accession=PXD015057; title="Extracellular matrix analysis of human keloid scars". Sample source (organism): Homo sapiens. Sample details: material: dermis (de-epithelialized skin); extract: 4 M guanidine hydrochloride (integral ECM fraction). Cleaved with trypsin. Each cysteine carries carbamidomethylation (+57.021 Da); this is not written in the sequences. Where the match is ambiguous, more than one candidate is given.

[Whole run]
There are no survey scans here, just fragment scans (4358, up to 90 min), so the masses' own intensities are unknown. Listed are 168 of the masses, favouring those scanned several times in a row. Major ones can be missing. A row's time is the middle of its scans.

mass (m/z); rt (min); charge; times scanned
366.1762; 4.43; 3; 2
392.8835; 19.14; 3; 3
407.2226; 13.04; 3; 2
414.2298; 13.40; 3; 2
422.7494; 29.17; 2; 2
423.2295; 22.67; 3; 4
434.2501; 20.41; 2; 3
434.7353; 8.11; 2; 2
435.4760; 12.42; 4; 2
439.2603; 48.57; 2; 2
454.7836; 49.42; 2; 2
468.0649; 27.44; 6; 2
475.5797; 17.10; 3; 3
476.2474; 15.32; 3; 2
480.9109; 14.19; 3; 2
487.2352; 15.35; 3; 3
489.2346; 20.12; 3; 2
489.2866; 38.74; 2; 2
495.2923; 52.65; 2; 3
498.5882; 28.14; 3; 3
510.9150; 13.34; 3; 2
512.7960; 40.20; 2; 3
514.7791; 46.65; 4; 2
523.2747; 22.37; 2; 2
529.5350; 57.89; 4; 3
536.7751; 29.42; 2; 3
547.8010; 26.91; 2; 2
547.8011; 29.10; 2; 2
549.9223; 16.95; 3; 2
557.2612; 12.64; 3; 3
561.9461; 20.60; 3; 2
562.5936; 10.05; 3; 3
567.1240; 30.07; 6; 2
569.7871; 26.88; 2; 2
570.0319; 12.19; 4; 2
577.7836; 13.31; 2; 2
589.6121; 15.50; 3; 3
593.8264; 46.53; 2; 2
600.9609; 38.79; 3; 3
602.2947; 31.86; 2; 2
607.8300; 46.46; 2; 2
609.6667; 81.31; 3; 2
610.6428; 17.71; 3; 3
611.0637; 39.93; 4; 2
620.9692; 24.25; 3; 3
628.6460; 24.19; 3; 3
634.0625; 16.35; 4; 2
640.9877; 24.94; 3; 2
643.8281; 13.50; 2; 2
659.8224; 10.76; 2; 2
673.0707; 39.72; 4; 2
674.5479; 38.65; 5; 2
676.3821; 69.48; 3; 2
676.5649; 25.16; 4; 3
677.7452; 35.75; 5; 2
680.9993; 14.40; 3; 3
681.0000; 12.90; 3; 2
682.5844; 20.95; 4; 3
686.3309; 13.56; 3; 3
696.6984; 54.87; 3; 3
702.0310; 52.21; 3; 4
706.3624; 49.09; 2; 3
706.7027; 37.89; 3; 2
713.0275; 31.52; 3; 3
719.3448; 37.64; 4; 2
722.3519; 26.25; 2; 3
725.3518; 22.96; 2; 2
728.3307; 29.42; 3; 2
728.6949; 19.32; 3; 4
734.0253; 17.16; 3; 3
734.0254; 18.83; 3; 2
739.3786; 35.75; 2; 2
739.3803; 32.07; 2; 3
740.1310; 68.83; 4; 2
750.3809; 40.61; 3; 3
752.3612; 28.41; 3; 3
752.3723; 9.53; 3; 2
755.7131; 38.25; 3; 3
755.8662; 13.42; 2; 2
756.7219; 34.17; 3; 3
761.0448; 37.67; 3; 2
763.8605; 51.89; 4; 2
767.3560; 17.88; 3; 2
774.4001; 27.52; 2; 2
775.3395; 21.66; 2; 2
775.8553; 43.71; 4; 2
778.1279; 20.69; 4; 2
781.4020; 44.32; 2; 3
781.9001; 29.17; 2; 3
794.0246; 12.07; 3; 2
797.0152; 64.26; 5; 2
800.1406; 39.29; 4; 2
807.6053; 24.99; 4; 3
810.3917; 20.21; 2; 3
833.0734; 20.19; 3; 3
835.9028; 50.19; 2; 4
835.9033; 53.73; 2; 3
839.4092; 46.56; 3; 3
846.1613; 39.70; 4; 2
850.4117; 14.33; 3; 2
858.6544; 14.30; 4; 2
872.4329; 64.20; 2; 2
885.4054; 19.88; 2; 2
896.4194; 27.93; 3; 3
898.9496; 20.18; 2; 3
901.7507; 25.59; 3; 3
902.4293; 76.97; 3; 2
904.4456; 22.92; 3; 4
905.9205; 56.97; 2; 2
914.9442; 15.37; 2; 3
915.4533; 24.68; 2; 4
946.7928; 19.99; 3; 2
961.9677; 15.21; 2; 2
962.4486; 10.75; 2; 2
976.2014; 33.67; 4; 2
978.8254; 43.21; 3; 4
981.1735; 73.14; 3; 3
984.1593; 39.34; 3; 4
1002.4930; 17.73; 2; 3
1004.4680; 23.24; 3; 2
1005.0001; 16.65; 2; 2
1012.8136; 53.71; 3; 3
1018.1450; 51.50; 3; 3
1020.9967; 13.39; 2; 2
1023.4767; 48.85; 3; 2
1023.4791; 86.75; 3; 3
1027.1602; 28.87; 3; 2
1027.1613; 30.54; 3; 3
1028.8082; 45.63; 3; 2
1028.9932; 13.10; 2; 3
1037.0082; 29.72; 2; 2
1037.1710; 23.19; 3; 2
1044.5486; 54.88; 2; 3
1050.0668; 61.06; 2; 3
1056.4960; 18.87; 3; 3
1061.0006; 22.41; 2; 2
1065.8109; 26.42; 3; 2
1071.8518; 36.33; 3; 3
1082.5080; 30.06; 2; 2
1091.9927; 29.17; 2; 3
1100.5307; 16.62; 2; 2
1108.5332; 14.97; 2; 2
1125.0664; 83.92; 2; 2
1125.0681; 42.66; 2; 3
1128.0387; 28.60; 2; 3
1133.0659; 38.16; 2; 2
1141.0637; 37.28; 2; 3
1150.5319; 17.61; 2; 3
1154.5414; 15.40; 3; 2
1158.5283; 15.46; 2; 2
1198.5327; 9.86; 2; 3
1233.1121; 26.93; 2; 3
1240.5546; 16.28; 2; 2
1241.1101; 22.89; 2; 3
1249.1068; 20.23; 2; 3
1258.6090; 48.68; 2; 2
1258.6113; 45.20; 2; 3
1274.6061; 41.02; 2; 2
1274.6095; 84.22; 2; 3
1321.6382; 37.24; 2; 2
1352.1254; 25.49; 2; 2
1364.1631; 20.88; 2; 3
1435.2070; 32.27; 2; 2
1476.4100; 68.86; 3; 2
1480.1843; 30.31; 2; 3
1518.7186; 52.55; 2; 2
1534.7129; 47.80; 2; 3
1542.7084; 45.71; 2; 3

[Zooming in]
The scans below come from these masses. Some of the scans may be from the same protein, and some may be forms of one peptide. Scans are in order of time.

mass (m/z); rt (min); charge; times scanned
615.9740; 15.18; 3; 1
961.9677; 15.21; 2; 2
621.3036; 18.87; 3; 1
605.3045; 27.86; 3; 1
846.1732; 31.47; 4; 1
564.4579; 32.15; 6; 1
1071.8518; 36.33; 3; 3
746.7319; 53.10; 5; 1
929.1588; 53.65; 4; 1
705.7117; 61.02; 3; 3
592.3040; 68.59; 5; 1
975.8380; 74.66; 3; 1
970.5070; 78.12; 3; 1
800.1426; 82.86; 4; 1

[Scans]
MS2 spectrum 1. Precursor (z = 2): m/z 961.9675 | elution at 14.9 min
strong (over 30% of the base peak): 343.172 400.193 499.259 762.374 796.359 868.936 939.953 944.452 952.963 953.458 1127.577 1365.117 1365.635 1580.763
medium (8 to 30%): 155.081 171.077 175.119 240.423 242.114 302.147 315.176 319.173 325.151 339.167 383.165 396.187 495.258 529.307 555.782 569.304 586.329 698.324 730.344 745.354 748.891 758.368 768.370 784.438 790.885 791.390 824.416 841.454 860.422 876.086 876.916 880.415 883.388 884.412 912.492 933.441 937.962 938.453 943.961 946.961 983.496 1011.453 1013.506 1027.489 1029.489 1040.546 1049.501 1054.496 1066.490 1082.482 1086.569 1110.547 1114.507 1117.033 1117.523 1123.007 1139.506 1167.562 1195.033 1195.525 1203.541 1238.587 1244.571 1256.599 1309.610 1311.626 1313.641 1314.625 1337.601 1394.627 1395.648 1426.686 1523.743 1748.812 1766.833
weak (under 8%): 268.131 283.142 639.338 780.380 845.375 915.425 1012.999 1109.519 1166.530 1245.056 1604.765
Possible identities:
  GERGPP[Oxidation]GESGAAGPTGPIGSR: fairly confident, 90%
From: Collagen alpha-2(I) chain (COL1A2, P08123)
Fragment annotation:
- int GP, 155.08
- int P[Oxidation]G, 171.08
- y1, 175.12
- int GPP[Oxidation], 268.13
- y3-NH3, 302.15
- a3, 315.18
- y3, 319.17
- int GPP[Oxidation]G, 325.15
- b3, 343.17
- b4-NH3, 383.17
- b4, 400.19
- y5, 529.31
- y13-NH3++, 555.78
- y6-NH3, 569.30
- y6, 586.33
- y17++, 762.37
- y18++, 790.89
- y18++ 13C, 791.39
- b8, 796.36
- y9-NH3, 824.42
- y9, 841.45
- y19-NH3++, 860.42
- y19++, 868.94
- b9, 883.39
- y10, 912.49
- parent-H2O++, 952.96
- parent-NH3++, 953.46
- b11, 1011.45
- y12, 1040.55
- a12, 1054.50
- b12, 1082.48
- y13-NH3, 1110.55
- y13, 1127.58
- b13, 1139.51
- a15, 1309.61
- y15, 1313.64
- b15, 1337.60
- b16, 1394.63
- y16, 1426.69
- y17, 1523.74
- y18, 1580.76
- b18, 1604.77
- b20, 1748.81

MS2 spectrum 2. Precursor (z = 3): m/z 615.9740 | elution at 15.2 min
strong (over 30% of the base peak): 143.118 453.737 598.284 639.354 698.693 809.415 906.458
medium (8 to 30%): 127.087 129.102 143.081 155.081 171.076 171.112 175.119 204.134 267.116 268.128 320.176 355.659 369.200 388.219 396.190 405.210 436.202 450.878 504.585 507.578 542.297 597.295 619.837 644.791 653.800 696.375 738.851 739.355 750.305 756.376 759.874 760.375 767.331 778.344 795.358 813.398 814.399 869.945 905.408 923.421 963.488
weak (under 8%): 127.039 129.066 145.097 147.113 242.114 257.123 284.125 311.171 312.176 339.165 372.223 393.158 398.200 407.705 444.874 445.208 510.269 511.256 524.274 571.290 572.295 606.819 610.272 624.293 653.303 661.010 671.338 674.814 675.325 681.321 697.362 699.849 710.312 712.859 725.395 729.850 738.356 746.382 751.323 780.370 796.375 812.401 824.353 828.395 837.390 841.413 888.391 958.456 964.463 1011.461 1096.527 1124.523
Possible identities:
  TGPP[Oxidation]GP[Oxidation]SGISGPP[Oxidation]GPP[Oxidation]GPAGK: doubtful, 20%
  TGP[Oxidation]P[Oxidation]GPSGISGPP[Oxidation]GPP[Oxidation]GPAGK: doubtful, 10%
  other: leaning, 70%
These differ only in where the modification sits.
From: Collagen alpha-2(I) chain (COL1A2, P08123), if the peptide is right
Fragment annotation (best match):
- y1-H2O, 129.10
- y1, 147.11
- y2, 204.13
- int SGP, 242.11
- int GPP[Oxidation], 268.13
- int P[Oxidation]GP[Oxidation], 284.13
- y7++, 320.18
- int P[Oxidation]GPA, 339.17
- y4, 372.22
- int P[Oxidation]GPAG, 396.19
- y9++, 405.21
- y10++, 453.74
- y6, 542.30
- y7, 639.35
- y8, 696.38
- y17++, 739.36
- b9, 796.38
- y9, 809.42
- y10, 906.46
- y11, 963.49

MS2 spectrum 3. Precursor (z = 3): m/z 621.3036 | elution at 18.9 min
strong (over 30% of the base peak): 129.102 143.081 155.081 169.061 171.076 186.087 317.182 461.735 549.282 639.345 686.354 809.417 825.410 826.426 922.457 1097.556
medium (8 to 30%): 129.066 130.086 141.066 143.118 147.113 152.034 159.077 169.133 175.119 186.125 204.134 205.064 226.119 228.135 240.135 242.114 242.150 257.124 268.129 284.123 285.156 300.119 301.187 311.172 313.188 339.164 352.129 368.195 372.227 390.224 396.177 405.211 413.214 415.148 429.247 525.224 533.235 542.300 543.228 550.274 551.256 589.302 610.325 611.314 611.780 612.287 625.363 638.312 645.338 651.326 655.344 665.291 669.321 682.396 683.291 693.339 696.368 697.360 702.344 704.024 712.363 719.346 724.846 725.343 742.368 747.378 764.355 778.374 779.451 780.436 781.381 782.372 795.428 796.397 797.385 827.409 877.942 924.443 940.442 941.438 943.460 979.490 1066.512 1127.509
Possible identities:
  TGPP[Oxidation]GP[Oxidation]SGISGP[Oxidation]P[Oxidation]GPP[Oxidation]GPAGK: doubtful, 35%
  TGP[Oxidation]P[Oxidation]GPSGISGP[Oxidation]P[Oxidation]GPP[Oxidation]GPAGK: doubtful, 25%
  TGPP[Oxidation]GP[Oxidation]SGISGPP[Oxidation]GP[Oxidation]P[Oxidation]GPAGK: doubtful, 5%
  other: doubtful, 35%
These differ only in where the modification sits.
From: Collagen alpha-2(I) chain (COL1A2, P08123), if the peptide is right
Fragment annotation (best match):
- y1-H2O, 129.10
- y1-NH3, 130.09
- b2-H2O, 141.07
- y1, 147.11
- b2, 159.08
- y2-H2O, 186.13
- y2, 204.13
- int GPA, 226.12
- a3, 228.14
- int GPP[Oxidation], 268.13
- int P[Oxidation]GP[Oxidation], 284.12
- int P[Oxidation]GPA, 339.16
- y4, 372.23
- y9++, 405.21
- y5, 429.25
- y10++, 461.74
- y6, 542.30
- y7, 639.35
- b8-H2O, 665.29
- b8, 683.29
- y8, 696.37
- y17++, 747.38
- b9-H2O, 778.37
- b9, 796.40
- y9, 809.42
- y10, 922.46
- b11, 940.44
- y11, 979.49
- y12, 1066.51

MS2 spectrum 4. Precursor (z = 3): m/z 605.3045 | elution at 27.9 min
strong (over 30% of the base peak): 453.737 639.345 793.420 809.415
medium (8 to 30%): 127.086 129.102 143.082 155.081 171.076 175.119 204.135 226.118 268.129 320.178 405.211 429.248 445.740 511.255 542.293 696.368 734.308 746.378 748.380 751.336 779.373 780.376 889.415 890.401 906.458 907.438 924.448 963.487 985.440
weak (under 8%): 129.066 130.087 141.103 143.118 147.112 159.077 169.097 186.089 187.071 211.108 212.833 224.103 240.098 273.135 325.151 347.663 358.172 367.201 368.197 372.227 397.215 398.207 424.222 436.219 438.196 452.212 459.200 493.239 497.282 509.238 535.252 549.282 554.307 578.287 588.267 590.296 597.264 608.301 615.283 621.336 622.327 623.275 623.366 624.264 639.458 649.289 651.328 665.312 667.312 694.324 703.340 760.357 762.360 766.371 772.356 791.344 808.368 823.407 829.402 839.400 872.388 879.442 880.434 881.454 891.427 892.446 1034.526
Possible identities:
  TGPP[Oxidation]GPSGISGPPGPP[Oxidation]GPAGK: tentative, 50%
  TGPPGPSGISGPP[Oxidation]GPP[Oxidation]GPAGK: doubtful, 15%
  other: doubtful, 35%
These differ only in where the modification sits.
From: Collagen alpha-2(I) chain (COL1A2, P08123), if the peptide is right
Fragment annotation (best match):
- y1-H2O, 129.10
- y1-NH3, 130.09
- y1, 147.11
- b2, 159.08
- y2, 204.14
- int GPA, 226.12
- int GPP[Oxidation], 268.13
- y7++, 320.18
- int GPP[Oxidation]G, 325.15
- y4, 372.23
- y9++, 397.22
- y5, 429.25
- int PP[Oxidation]GPA, 436.22
- y10++, 445.74
- int PP[Oxidation]GPS, 452.21
- int PP[Oxidation]GPAG, 493.24
- int PP[Oxidation]GPSG, 509.24
- y6, 542.29
- y7-NH3, 622.33
- y7, 639.35
- b8-H2O, 649.29
- b8, 667.31
- y8, 696.37
- b9, 780.38
- y9, 793.42
- b11, 924.45
- y12, 1034.53

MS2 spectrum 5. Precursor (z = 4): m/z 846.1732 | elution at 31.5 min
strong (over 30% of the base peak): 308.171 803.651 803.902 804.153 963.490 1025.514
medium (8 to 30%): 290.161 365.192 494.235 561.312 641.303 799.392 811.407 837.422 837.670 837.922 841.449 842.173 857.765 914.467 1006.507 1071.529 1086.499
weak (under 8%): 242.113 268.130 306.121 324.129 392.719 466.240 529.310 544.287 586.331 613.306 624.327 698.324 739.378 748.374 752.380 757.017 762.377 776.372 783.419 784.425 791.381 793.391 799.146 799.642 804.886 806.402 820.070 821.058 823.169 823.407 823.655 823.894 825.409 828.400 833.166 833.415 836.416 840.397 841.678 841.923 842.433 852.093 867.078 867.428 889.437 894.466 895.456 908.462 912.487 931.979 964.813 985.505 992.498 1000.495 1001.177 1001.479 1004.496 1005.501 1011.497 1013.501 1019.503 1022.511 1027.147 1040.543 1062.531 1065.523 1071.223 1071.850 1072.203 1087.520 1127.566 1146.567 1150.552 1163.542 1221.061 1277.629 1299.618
Possible identities:
  GLHGEFGLP[Oxidation]GPAGPRGERGPP[Oxidation]GESGAAGPTGPIGSR: doubtful, 30%
  GLHGEFGLPGPAGP[Oxidation]RGERGPP[Oxidation]GESGAAGPTGPIGSR: doubtful, 25%
  GLHGEFGLPGP[Oxidation]AGPRGERGPP[Oxidation]GESGAAGPTGPIGSR: doubtful, 10%
  other: doubtful, 35%
These differ only in where the modification sits.
From: Collagen alpha-2(I) chain (COL1A2, P08123), if the peptide is right
Fragment annotation (best match):
- int P[Oxidation]GP, 268.13
- b3-H2O, 290.16
- int HGE-H2O, 306.12
- b3, 308.17
- int HGE, 324.13
- b4, 365.19
- y8++, 392.72
- a5, 466.24
- b5, 494.24
- y5, 529.31
- y6, 586.33
- a6, 613.31
- b6, 641.30
- b7, 698.32
- b23+++, 752.38
- y17++, 762.38
- y8, 784.43
- b8-H2O, 793.39
- b8, 811.41
- y27+++, 820.07
- b17++, 823.41
- y9, 841.45
- parent-H2O++++, 841.68
- parent-NH3++++, 841.92
- parent-NH3++++ 13C, 842.17
- y28+++, 857.77
- y10-H2O, 894.47
- y29+++, 895.46
- y10, 912.49
- y30+++, 914.47
- y31+++, 963.49
- y32+++, 1006.51
- y33+++, 1025.51
- y12, 1040.54
- y13, 1127.57
- y28-NH3++, 1277.63
- b28++, 1299.62

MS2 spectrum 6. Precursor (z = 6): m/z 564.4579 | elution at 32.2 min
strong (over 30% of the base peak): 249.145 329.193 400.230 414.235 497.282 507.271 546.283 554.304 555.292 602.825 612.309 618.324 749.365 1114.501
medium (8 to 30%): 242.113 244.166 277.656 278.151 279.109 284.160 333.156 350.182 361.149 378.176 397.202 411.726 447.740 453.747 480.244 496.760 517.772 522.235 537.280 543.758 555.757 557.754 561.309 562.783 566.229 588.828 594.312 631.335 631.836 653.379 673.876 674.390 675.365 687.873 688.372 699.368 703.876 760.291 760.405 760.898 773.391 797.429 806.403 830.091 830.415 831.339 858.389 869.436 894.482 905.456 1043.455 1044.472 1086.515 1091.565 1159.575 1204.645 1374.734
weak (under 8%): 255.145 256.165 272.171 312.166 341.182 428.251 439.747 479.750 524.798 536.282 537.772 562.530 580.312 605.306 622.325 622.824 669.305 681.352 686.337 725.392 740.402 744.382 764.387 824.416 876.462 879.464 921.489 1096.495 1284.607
Possible identities: no reliable match

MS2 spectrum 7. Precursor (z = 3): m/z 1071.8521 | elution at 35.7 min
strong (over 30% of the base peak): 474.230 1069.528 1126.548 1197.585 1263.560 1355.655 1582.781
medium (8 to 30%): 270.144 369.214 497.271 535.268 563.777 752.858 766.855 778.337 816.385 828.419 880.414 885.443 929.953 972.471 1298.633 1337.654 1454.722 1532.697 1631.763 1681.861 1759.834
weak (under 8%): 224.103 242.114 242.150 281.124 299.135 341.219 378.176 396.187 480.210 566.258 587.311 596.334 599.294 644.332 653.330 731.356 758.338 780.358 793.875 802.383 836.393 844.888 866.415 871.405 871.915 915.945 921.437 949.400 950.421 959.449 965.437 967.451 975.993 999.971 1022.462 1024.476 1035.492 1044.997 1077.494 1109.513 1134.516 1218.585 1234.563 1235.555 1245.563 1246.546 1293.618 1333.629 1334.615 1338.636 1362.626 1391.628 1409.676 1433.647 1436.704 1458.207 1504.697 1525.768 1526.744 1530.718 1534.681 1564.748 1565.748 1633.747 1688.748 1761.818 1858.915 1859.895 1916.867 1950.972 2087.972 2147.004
Possible identities:
  GPSGPP[Oxidation]GPDGNKGEP[Oxidation]GVVGAVGTAGPSGPSGLP[Oxidation]GER: leaning, 70%
  other: doubtful, 30%
From: Collagen alpha-2(I) chain (COL1A2, P08123), if the peptide is right
Fragment annotation:
- b3-H2O, 224.10
- b3, 242.11
- int P[Oxidation]GV, 270.14
- b4-H2O, 281.12
- b4, 299.14
- int P[Oxidation]GVV, 369.21
- b5-H2O, 378.18
- b5, 396.19
- y4, 474.23
- int PP[Oxidation]GPD, 480.21
- int P[Oxidation]GVVGA, 497.27
- y11++, 535.27
- y12++, 563.78
- b7, 566.26
- y5, 587.31
- y13++, 599.29
- y6, 644.33
- b17-NH3++, 758.34
- b17++, 766.86
- b9, 778.34
- b18++, 816.39
- y8, 828.42
- b19-NH3++, 836.39
- b19++, 844.89
- b20-H2O++, 871.41
- b20++, 880.41
- y9, 885.44
- b21-NH3++, 921.44
- b21++, 929.95
- b11, 949.40
- y10, 972.47
- y22++, 975.99
- b23-H2O++, 999.97
- b24-H2O++, 1035.49
- y11, 1069.53
- b12, 1077.49
- y12-NH3, 1109.51
- y12, 1126.55
- b13, 1134.52
- y13, 1197.59
- b14-H2O, 1245.56
- b14-NH3, 1246.55
- b14, 1263.56
- y14, 1298.63
- y15-H2O, 1337.65
- y15-NH3, 1338.64
- y15, 1355.66
- y31++, 1409.68
- y16-H2O, 1436.70
- y16, 1454.72
- y32++, 1458.21
- a17, 1504.70
- y17, 1525.77
- b17, 1532.70
- y18-NH3, 1565.75
- y18, 1582.78
- b18, 1631.76
- y19, 1681.86
- b20, 1759.83
- y22, 1950.97

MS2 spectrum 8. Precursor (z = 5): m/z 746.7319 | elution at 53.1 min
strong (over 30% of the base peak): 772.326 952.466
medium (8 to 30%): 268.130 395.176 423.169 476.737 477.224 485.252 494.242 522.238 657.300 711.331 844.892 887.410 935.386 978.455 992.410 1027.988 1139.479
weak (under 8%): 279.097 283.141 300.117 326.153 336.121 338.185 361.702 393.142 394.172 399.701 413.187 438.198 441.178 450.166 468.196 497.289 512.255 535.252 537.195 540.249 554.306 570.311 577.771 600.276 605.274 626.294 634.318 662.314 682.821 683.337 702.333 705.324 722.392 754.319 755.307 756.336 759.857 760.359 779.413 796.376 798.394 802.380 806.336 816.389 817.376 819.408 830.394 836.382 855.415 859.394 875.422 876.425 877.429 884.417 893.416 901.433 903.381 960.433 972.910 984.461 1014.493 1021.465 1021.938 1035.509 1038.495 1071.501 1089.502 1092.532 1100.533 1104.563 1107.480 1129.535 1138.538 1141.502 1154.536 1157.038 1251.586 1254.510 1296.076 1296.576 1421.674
Possible identities:
  GPQGHQGPAGPP[Oxidation]GPP[Oxidation]GPP[Oxidation]GPP[Oxidation]GVSGGGYDFGYDGDFYR: leaning, 70%
  other: doubtful, 30%
From: Collagen alpha-2(I) chain (COL1A2, P08123), if the peptide is right
Fragment annotation:
- int GPP[Oxidation], 268.13
- int YD, 279.10
- b3, 283.14
- int GYD, 336.12
- y2, 338.19
- int GGYD, 393.14
- int P[Oxidation]GPP[Oxidation]G, 438.20
- y7++, 468.20
- b5, 477.22
- y3, 485.25
- int PP[Oxidation]GPP[Oxidation]G, 535.25
- b12-H2O++, 540.25
- b13++, 577.77
- y4, 600.28
- b6, 605.27
- b14++, 626.29
- y5, 657.30
- b15++, 682.82
- b16-H2O++, 702.33
- b16++, 711.33
- y6-H2O, 754.32
- y6-NH3, 755.31
- b17++, 759.86
- b17++ 13C, 760.36
- y6, 772.33
- b18++, 816.39
- b9, 830.39
- b19-NH3++, 836.38
- b19++, 844.89
- b20-H2O++, 884.42
- b10, 887.41
- b20++, 893.42
- y7, 935.39
- y18++, 972.91
- b22++, 978.46
- b11, 984.46
- y8, 992.41
- b23++, 1027.99
- b24++, 1071.50
- y9, 1139.48
- b13, 1154.54
- b27++, 1157.04
- b14, 1251.59
- y10, 1254.51
- b29++, 1296.08
- b29++ 13C, 1296.58
- b16, 1421.67

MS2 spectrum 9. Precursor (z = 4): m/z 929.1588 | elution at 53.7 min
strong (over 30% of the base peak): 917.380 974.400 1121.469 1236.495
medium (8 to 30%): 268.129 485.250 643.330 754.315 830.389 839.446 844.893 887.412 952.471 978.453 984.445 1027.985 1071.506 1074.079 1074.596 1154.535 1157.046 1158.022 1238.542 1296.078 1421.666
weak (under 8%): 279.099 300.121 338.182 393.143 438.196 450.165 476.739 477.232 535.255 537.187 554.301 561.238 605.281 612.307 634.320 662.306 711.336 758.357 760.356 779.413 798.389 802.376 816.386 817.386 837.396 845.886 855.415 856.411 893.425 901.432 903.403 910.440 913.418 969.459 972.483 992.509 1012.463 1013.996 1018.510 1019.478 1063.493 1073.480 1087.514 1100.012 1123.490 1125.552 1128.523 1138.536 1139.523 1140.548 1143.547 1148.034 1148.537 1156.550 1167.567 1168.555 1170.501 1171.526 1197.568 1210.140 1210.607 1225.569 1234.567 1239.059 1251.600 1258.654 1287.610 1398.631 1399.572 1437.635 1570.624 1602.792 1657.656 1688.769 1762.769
Possible identities:
  GPQGHQGPAGPP[Oxidation]GPP[Oxidation]GPP[Oxidation]GPPGVSGGGYDFGYDGDFYR: doubtful, 35%
  other: leaning, 65%
From: Collagen alpha-2(I) chain (COL1A2, P08123), if the peptide is right
Fragment annotation:
- int GPP[Oxidation], 268.13
- int YD, 279.10
- y2, 338.18
- int GGYD, 393.14
- int P[Oxidation]GPP[Oxidation]G, 438.20
- y3, 485.25
- int PP[Oxidation]GPP[Oxidation]G, 535.26
- y9-H2O++, 561.24
- b6, 605.28
- b7, 662.31
- b16++, 711.34
- y6-H2O, 754.32
- b18++, 816.39
- b9, 830.39
- b19++, 844.89
- b10, 887.41
- b20++, 893.43
- y7-H2O, 917.38
- y8-H2O, 974.40
- b11, 984.45
- b24++, 1063.49
- y9-H2O, 1121.47
- b27-NH3++, 1140.55
- b13, 1154.54
- b14-NH3, 1234.57
- y10-H2O, 1236.50
- b14, 1251.60
- y11-H2O, 1399.57
- b16, 1421.67
- y14-H2O, 1570.62
- y15-H2O, 1657.66
- b19, 1688.77

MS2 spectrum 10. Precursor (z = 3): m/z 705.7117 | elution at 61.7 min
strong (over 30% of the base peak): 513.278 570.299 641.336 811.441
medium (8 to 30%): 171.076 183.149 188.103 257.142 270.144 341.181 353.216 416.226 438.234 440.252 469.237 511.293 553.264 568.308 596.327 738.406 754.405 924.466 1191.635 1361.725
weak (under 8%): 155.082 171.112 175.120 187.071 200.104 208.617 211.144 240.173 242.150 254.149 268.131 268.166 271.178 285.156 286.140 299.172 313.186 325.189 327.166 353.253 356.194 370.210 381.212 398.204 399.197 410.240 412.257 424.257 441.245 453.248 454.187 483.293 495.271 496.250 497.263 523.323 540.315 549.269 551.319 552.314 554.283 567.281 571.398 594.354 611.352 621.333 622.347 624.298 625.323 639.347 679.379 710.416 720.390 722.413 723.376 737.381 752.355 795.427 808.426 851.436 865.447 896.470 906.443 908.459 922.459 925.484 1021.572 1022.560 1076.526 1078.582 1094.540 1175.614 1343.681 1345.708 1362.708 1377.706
Possible identities:
  GLP[Oxidation]GVAGAVGEP[Oxidation]GPLGIAGPP[Oxidation]GAR: tentative, 60%
  other: tentative, 40%
From: Collagen alpha-2(I) chain (COL1A2, P08123), if the peptide is right
Fragment annotation:
- int GP, 155.08
- int P[Oxidation]G, 171.08
- b2, 171.11
- y1, 175.12
- int PL-CO, 183.15
- int GE, 187.07
- y4-NH3++, 200.10
- y4++, 208.62
- int PL, 211.14
- int GIA, 242.15
- y5++, 257.14
- int P[Oxidation]GP, 268.13
- int GPL, 268.17
- int P[Oxidation]GV, 270.14
- int GVAG, 285.16
- int VGE, 286.14
- int VAGA, 299.17
- a4, 313.19
- int GPLG, 325.19
- b4, 341.18
- int P[Oxidation]GPL, 381.21
- int P[Oxidation]GVAG, 398.20
- y4-NH3, 399.20
- a5, 412.26
- y4, 416.23
- int P[Oxidation]GPLG, 438.23
- b5, 440.25
- int P[Oxidation]GVAGA, 469.24
- a6, 483.29
- y5-NH3, 496.25
- b6, 511.29
- y5, 513.28
- a7, 540.32
- int P[Oxidation]GPLGI, 551.32
- y6-NH3, 553.26
- b7, 568.31
- y6, 570.30
- y13++, 596.33
- a8, 611.35
- b8-H2O, 621.33
- y7-NH3, 624.30
- b8, 639.35
- y7, 641.34
- a9, 710.42
- b9-H2O, 720.39
- y8-NH3, 737.38
- b9, 738.41
- b10, 795.43
- y9, 811.44
- b11, 924.47
- y11, 1021.57
- b13-H2O, 1076.53
- y12, 1078.58
- b13, 1094.54
- y13, 1191.64
- b16-H2O, 1343.68
- b16, 1361.73
- y15, 1377.71

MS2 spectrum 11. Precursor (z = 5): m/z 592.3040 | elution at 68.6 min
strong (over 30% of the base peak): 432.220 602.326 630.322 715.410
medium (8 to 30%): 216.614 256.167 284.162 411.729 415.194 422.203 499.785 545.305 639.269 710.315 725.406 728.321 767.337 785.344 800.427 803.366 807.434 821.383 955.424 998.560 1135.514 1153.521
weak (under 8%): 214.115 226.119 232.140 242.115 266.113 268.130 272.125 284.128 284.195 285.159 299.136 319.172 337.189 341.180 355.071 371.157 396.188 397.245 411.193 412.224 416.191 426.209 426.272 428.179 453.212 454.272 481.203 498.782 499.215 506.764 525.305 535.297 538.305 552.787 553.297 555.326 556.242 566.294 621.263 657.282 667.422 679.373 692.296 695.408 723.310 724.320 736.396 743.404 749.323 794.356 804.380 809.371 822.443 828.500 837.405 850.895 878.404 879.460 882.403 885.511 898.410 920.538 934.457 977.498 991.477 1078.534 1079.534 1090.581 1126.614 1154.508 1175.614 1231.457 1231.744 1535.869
Possible identities:
  GPSGEAGTAGPP[Oxidation]GTP[Oxidation]GPQGLLGAP[Oxidation]GILGLP[Oxidation]GSR: leaning, 65%
  other: doubtful, 35%
From: Collagen alpha-2(I) chain (COL1A2, P08123), if the peptide is right
Fragment annotation:
- a3, 214.12
- y4++, 216.61
- int PQ, 226.12
- b3, 242.12
- int GPP[Oxidation], 268.13
- int P[Oxidation]GT, 272.13
- int P[Oxidation]GI, 284.16
- int GLL, 284.20
- b4, 299.14
- y3, 319.17
- int GLP[Oxidation]G, 341.18
- int PSGE, 371.16
- int P[Oxidation]GPQ, 396.19
- int P[Oxidation]GIL, 397.25
- y4-NH3, 415.19
- b5, 428.18
- y4, 432.22
- int P[Oxidation]GPQG, 453.21
- b6-H2O, 481.20
- b6, 499.22
- y10++, 499.79
- y11++, 535.30
- y5, 545.31
- b7, 556.24
- int P[Oxidation]GPQGL, 566.29
- y6, 602.33
- b8-H2O, 639.27
- b8, 657.28
- b9-H2O, 710.32
- y7, 715.41
- b9, 728.32
- b10-H2O, 767.34
- b10, 785.34
- y8, 828.50
- b11, 882.40
- y9, 885.51
- y10, 998.56
- y12, 1126.61
- b14-H2O, 1135.51
- b14, 1153.52

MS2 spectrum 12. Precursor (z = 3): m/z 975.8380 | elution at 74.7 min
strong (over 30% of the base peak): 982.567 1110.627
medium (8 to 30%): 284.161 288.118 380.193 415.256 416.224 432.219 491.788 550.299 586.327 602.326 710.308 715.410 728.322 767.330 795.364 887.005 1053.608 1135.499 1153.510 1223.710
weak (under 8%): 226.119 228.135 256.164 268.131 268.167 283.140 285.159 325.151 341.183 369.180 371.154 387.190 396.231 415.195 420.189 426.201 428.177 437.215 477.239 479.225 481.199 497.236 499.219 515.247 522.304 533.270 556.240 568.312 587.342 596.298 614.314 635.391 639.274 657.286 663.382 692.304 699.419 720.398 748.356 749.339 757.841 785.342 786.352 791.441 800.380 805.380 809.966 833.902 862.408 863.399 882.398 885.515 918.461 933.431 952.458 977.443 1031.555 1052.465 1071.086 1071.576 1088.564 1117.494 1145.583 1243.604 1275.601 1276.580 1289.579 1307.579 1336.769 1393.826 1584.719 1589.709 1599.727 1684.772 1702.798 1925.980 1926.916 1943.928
Possible identities:
  GPSGEAGTAGPP[Oxidation]GTPGPQGLLGAPGILGLP[Oxidation]GSR: leaning, 70%
  other: doubtful, 30%
From: Collagen alpha-2(I) chain (COL1A2, P08123), if the peptide is right
Fragment annotation:
- int PQ, 226.12
- int GPP[Oxidation], 268.13
- int PGI, 268.17
- int GPQ, 283.14
- int GLP[Oxidation], 284.16
- int GPP[Oxidation]G, 325.15
- int GLP[Oxidation]G, 341.18
- int PP[Oxidation]GT, 369.18
- int PSGE, 371.15
- int PGPQ, 380.19
- y4-NH3, 415.20
- int P[Oxidation]GTPG, 426.20
- b5, 428.18
- y4, 432.22
- int PGPQG, 437.22
- b6-H2O, 481.20
- y10++, 491.79
- b6, 499.22
- int PGPQGL, 550.30
- b7, 556.24
- y6, 602.33
- b8-H2O, 639.27
- b8, 657.29
- b9-H2O, 710.31
- y7, 715.41
- b9, 728.32
- b10-H2O, 767.33
- b10, 785.34
- y17++, 809.97
- b11, 882.40
- y9, 885.52
- y19++, 887.01
- y10, 982.57
- b13, 1052.47
- y11, 1053.61
- y23++, 1071.09
- y12, 1110.63
- b14-H2O, 1135.50
- b14, 1153.51
- y13, 1223.71
- b16-H2O, 1289.58
- b16, 1307.58
- y15, 1393.83
- b19, 1589.71
- b20, 1702.80
- b23-NH3, 1926.92
- b23, 1943.93

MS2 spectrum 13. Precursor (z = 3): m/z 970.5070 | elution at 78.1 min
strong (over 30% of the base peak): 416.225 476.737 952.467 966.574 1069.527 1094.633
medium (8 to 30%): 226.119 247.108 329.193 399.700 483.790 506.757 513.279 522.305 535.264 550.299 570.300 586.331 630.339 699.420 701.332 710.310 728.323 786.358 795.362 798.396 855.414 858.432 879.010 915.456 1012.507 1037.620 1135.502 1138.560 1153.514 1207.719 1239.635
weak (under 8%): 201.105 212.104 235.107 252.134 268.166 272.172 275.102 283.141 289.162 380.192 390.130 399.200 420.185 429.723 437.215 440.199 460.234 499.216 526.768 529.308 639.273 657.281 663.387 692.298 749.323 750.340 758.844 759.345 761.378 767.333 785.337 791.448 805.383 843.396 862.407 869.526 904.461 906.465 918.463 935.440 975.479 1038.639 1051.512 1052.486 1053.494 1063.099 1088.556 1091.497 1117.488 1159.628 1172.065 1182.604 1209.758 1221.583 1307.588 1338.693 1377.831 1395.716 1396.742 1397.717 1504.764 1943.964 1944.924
Possible identities:
  GPSGEAGTAGPP[Oxidation]GTPGPQGLLGAPGILGLPGSR: leaning, 70%
  other: doubtful, 30%
From: Collagen alpha-2(I) chain (COL1A2, P08123), if the peptide is right
Fragment annotation:
- int AGP, 226.12
- int PGP, 252.13
- int PGI, 268.17
- int GPQ, 283.14
- int PGPQ, 380.19
- y4-NH3, 399.20
- y4, 416.23
- int PGPQG, 437.22
- y10++, 483.79
- b6, 499.22
- y5, 529.31
- int PGPQGL, 550.30
- y6, 586.33
- b8-H2O, 639.27
- b8, 657.28
- y7, 699.42
- b9-H2O, 710.31
- b9, 728.32
- b10-H2O, 767.33
- b10, 785.34
- y9, 869.53
- y19++, 879.01
- y10, 966.57
- y11, 1037.62
- y23++, 1063.10
- y12, 1094.63
- b14-H2O, 1135.50
- b14, 1153.51
- y13, 1207.72
- b16, 1307.59
- y15, 1377.83
- b23, 1943.96

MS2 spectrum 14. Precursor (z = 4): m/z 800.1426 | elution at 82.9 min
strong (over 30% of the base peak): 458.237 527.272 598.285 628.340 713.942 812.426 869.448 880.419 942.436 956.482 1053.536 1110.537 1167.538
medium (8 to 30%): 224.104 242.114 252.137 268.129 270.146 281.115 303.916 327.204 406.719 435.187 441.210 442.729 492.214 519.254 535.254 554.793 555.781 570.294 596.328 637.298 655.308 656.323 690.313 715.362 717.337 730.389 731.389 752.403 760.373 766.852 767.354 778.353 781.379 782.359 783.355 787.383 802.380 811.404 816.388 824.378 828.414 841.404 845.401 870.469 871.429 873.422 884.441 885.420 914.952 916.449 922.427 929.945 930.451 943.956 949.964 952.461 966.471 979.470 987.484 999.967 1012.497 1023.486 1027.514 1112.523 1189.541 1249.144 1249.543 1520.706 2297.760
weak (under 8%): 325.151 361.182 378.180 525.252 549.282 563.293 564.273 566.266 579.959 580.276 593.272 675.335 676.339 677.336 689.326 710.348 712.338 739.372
Possible identities:
  GPSGPP[Oxidation]GPDGNKGEP[Oxidation]GVVGAVGTAGPSGPSGLPGER: doubtful, 35%
  other: leaning, 65%
From: Collagen alpha-2(I) chain (COL1A2, P08123), if the peptide is right
Fragment annotation:
- b3-H2O, 224.10
- b3, 242.11
- int GPP[Oxidation], 268.13
- int P[Oxidation]GV, 270.15
- int GPP[Oxidation]G, 325.15
- int VVGA, 327.20
- y3, 361.18
- b5-H2O, 378.18
- y8++, 406.72
- y4-NH3, 441.21
- y4, 458.24
- y11++, 527.27
- y12++, 555.78
- b7, 566.27
- y6, 628.34
- b17++, 766.85
- b17++ 13C, 767.35
- y8, 812.43
- b18++, 816.39
- y9, 869.45
- b20++, 880.42
- b21++, 929.95
- b22-NH3++, 949.96
- y10, 956.48
- b23-H2O++, 999.97
- y11, 1053.54
- b26-H2O++, 1112.52

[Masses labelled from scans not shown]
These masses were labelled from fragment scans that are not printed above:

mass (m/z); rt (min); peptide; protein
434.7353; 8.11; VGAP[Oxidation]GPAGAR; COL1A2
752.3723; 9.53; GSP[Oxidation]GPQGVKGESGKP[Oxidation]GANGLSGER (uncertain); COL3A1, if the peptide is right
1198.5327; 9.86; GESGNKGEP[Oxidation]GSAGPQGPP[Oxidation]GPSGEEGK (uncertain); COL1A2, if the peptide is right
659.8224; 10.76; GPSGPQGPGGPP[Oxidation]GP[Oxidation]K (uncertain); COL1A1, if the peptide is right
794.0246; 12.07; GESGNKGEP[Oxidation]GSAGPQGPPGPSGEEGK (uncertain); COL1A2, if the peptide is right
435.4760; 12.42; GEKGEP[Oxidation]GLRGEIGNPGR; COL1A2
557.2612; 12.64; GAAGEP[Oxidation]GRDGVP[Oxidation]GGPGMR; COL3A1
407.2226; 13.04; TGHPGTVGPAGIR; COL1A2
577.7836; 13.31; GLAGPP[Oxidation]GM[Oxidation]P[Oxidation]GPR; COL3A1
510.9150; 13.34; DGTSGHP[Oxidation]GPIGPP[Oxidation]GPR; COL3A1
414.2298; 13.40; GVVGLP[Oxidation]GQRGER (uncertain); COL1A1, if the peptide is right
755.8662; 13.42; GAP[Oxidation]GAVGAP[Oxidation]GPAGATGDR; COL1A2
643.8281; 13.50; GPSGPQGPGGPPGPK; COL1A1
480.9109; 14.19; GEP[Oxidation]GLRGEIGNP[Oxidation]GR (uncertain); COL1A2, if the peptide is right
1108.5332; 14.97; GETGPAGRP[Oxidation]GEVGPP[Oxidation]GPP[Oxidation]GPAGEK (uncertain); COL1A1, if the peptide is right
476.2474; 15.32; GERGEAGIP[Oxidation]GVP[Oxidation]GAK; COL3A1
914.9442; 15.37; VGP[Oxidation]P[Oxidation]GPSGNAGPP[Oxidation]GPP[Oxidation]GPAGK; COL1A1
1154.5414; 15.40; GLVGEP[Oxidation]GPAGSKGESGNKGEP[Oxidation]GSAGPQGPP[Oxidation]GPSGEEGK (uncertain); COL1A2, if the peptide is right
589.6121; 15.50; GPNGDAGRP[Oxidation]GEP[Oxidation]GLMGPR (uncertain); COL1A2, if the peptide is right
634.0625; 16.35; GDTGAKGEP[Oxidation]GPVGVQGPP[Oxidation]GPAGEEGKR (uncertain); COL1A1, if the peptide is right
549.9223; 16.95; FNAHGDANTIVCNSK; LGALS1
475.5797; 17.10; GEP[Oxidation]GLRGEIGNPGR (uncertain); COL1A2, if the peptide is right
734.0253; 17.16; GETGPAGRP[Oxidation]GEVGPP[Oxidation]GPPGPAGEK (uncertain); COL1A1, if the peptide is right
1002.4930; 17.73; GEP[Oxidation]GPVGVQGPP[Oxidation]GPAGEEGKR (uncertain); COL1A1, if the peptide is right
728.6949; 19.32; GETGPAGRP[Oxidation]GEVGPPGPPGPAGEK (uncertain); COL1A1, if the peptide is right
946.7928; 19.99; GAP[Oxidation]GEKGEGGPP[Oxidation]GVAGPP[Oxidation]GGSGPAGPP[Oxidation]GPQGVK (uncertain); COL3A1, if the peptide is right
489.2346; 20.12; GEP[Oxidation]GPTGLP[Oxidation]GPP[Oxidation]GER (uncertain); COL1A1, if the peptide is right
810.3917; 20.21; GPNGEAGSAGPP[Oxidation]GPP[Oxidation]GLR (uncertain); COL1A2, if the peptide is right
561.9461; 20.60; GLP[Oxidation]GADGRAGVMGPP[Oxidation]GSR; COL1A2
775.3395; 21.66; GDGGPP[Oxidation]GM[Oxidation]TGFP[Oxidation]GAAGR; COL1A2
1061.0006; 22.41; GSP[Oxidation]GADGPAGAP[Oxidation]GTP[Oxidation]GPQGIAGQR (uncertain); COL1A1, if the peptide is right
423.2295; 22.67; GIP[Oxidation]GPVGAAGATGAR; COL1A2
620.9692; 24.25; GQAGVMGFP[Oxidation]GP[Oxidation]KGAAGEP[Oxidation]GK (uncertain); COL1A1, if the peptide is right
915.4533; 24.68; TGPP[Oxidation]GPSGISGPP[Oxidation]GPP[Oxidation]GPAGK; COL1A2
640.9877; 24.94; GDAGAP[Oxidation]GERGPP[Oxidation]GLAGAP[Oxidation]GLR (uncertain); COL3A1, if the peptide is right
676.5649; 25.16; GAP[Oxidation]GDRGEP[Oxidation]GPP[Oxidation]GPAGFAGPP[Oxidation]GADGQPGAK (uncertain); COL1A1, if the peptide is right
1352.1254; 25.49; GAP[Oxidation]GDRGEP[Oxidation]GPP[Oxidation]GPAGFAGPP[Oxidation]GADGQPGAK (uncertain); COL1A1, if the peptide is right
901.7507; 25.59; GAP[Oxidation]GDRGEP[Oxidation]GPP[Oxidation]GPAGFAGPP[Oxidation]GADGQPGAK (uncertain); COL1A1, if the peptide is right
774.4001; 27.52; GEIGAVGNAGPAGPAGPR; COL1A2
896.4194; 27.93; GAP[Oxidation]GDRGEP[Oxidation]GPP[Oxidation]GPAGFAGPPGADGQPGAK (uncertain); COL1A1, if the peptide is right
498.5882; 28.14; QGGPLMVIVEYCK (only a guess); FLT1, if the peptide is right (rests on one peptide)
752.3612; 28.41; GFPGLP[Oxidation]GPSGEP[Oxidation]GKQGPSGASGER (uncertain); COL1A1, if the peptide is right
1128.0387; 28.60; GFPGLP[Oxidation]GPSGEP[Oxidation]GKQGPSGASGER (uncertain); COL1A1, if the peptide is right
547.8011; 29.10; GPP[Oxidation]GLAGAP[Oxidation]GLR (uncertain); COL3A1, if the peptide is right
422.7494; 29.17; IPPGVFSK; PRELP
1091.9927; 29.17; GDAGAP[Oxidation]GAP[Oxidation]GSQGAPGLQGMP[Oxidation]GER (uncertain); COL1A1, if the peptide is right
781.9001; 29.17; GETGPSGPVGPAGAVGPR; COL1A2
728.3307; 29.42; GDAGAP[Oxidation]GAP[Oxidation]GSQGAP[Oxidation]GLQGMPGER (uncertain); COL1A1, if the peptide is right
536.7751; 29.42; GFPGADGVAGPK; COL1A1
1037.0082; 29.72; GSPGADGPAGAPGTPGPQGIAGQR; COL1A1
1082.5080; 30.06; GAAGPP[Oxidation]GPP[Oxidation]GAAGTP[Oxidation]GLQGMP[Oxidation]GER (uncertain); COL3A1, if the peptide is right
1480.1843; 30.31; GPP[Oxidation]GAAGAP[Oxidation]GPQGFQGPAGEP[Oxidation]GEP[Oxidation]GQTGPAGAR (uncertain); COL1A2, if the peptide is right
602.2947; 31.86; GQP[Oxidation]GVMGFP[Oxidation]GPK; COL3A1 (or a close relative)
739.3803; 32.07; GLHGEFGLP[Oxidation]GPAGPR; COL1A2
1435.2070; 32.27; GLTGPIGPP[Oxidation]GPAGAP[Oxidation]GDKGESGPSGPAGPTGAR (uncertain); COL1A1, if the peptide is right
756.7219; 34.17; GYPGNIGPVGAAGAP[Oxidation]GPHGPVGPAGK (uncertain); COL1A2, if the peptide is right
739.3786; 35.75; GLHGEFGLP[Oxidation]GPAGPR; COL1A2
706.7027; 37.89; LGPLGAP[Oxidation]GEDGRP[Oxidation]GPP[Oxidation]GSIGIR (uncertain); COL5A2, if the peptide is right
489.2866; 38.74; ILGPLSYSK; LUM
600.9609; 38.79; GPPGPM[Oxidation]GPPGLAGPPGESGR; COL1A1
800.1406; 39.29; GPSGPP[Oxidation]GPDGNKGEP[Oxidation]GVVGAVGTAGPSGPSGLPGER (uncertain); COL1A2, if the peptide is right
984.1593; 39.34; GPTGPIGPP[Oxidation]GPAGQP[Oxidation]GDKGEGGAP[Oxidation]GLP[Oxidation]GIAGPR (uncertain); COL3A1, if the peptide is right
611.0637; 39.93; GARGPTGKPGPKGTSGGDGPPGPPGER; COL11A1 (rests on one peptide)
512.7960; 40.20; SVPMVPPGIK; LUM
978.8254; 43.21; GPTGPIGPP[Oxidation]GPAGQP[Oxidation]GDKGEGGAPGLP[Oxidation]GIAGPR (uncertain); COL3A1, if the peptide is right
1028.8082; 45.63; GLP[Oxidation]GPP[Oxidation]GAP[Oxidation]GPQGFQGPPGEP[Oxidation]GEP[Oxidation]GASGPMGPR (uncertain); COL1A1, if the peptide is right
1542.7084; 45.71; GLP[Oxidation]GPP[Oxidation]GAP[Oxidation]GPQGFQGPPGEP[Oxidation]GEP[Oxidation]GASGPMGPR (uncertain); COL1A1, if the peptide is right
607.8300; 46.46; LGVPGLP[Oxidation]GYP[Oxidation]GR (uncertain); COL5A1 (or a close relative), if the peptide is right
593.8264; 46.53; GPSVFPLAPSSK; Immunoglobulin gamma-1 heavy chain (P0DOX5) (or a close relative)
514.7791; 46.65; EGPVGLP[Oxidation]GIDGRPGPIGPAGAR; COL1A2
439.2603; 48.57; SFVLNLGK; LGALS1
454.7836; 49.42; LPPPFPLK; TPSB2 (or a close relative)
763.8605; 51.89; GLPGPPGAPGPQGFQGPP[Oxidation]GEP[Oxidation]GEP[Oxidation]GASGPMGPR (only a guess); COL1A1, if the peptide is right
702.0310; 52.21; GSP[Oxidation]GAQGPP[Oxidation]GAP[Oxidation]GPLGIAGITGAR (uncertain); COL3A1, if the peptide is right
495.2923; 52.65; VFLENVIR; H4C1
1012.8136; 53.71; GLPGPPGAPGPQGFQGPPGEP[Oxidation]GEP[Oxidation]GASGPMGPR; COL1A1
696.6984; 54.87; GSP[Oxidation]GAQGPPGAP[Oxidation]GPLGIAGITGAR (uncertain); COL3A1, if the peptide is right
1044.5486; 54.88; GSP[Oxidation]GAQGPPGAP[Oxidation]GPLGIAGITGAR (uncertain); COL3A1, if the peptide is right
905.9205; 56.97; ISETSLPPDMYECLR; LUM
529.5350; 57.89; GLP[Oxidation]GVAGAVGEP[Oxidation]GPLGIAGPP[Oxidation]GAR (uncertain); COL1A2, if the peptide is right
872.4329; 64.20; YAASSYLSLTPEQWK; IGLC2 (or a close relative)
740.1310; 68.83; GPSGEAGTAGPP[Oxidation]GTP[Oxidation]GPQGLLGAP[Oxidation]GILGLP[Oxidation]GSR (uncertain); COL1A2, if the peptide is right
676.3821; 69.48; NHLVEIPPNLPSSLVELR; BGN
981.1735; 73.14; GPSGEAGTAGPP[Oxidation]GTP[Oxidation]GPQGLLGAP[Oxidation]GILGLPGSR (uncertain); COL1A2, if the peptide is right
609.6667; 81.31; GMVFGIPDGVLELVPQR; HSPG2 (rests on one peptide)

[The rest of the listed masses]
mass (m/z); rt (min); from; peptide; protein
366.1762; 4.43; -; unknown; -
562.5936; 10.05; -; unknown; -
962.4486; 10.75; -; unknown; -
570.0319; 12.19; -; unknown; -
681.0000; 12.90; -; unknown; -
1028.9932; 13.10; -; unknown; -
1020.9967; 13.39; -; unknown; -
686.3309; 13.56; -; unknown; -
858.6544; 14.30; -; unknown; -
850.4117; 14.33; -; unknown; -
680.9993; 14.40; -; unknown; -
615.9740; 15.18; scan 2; TGPP[Oxidation]GP[Oxidation]SGISGPP[Oxidation]GPP[Oxidation]GPAGK (only a guess); COL1A2, if the peptide is right
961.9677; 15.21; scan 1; GERGPP[Oxidation]GESGAAGPTGPIGSR; COL1A2
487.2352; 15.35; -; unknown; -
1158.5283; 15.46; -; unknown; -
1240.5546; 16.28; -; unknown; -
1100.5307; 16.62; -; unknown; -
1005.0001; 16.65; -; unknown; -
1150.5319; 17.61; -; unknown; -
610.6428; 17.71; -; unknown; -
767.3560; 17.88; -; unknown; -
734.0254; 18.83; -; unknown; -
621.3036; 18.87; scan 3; TGPP[Oxidation]GP[Oxidation]SGISGP[Oxidation]P[Oxidation]GPP[Oxidation]GPAGK (only a guess); COL1A2, if the peptide is right
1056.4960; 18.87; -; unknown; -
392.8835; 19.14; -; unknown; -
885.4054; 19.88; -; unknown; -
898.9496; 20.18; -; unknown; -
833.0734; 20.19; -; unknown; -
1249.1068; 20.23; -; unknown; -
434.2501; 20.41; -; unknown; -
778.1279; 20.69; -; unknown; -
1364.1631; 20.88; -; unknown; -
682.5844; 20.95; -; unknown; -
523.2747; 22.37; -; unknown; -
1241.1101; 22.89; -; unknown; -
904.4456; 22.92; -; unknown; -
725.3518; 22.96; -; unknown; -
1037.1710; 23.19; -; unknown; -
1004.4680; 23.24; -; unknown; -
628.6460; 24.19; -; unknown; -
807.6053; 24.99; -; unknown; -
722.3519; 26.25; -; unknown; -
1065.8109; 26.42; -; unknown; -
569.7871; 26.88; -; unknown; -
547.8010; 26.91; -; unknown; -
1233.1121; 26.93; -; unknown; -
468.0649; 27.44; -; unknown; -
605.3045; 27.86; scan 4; TGPP[Oxidation]GPSGISGPPGPP[Oxidation]GPAGK (uncertain); COL1A2, if the peptide is right
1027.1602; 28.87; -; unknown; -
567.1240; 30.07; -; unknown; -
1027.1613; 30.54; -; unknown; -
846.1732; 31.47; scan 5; GLHGEFGLP[Oxidation]GPAGPRGERGPP[Oxidation]GESGAAGPTGPIGSR (only a guess); COL1A2, if the peptide is right
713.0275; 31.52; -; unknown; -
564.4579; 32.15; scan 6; unknown; -
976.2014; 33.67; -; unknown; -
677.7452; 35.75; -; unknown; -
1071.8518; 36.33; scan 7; GPSGPP[Oxidation]GPDGNKGEP[Oxidation]GVVGAVGTAGPSGPSGLP[Oxidation]GER (uncertain); COL1A2, if the peptide is right
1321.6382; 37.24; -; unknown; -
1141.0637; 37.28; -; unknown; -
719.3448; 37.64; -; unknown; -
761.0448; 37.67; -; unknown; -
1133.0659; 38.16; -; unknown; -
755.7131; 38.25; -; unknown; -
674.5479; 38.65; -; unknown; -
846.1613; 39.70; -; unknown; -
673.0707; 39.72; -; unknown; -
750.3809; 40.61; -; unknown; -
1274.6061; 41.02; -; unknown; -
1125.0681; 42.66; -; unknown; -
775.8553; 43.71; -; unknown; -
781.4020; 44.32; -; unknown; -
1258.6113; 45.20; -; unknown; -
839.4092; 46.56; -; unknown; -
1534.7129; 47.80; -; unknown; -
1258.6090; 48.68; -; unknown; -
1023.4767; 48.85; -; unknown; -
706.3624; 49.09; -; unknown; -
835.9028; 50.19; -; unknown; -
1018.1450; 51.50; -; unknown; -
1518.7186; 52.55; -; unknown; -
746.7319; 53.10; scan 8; GPQGHQGPAGPP[Oxidation]GPP[Oxidation]GPP[Oxidation]GPP[Oxidation]GVSGGGYDFGYDGDFYR (uncertain); COL1A2, if the peptide is right
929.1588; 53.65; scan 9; GPQGHQGPAGPP[Oxidation]GPP[Oxidation]GPP[Oxidation]GPPGVSGGGYDFGYDGDFYR (only a guess); COL1A2, if the peptide is right
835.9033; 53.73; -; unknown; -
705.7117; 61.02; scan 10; GLP[Oxidation]GVAGAVGEP[Oxidation]GPLGIAGPP[Oxidation]GAR (uncertain); COL1A2, if the peptide is right
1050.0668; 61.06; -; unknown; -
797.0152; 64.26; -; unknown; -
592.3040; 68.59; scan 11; GPSGEAGTAGPP[Oxidation]GTP[Oxidation]GPQGLLGAP[Oxidation]GILGLP[Oxidation]GSR (uncertain); COL1A2, if the peptide is right
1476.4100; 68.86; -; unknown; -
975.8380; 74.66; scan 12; GPSGEAGTAGPP[Oxidation]GTPGPQGLLGAPGILGLP[Oxidation]GSR (uncertain); COL1A2, if the peptide is right
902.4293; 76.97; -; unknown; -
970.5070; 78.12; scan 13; GPSGEAGTAGPP[Oxidation]GTPGPQGLLGAPGILGLPGSR (uncertain); COL1A2, if the peptide is right
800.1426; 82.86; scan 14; GPSGPP[Oxidation]GPDGNKGEP[Oxidation]GVVGAVGTAGPSGPSGLPGER (only a guess); COL1A2, if the peptide is right
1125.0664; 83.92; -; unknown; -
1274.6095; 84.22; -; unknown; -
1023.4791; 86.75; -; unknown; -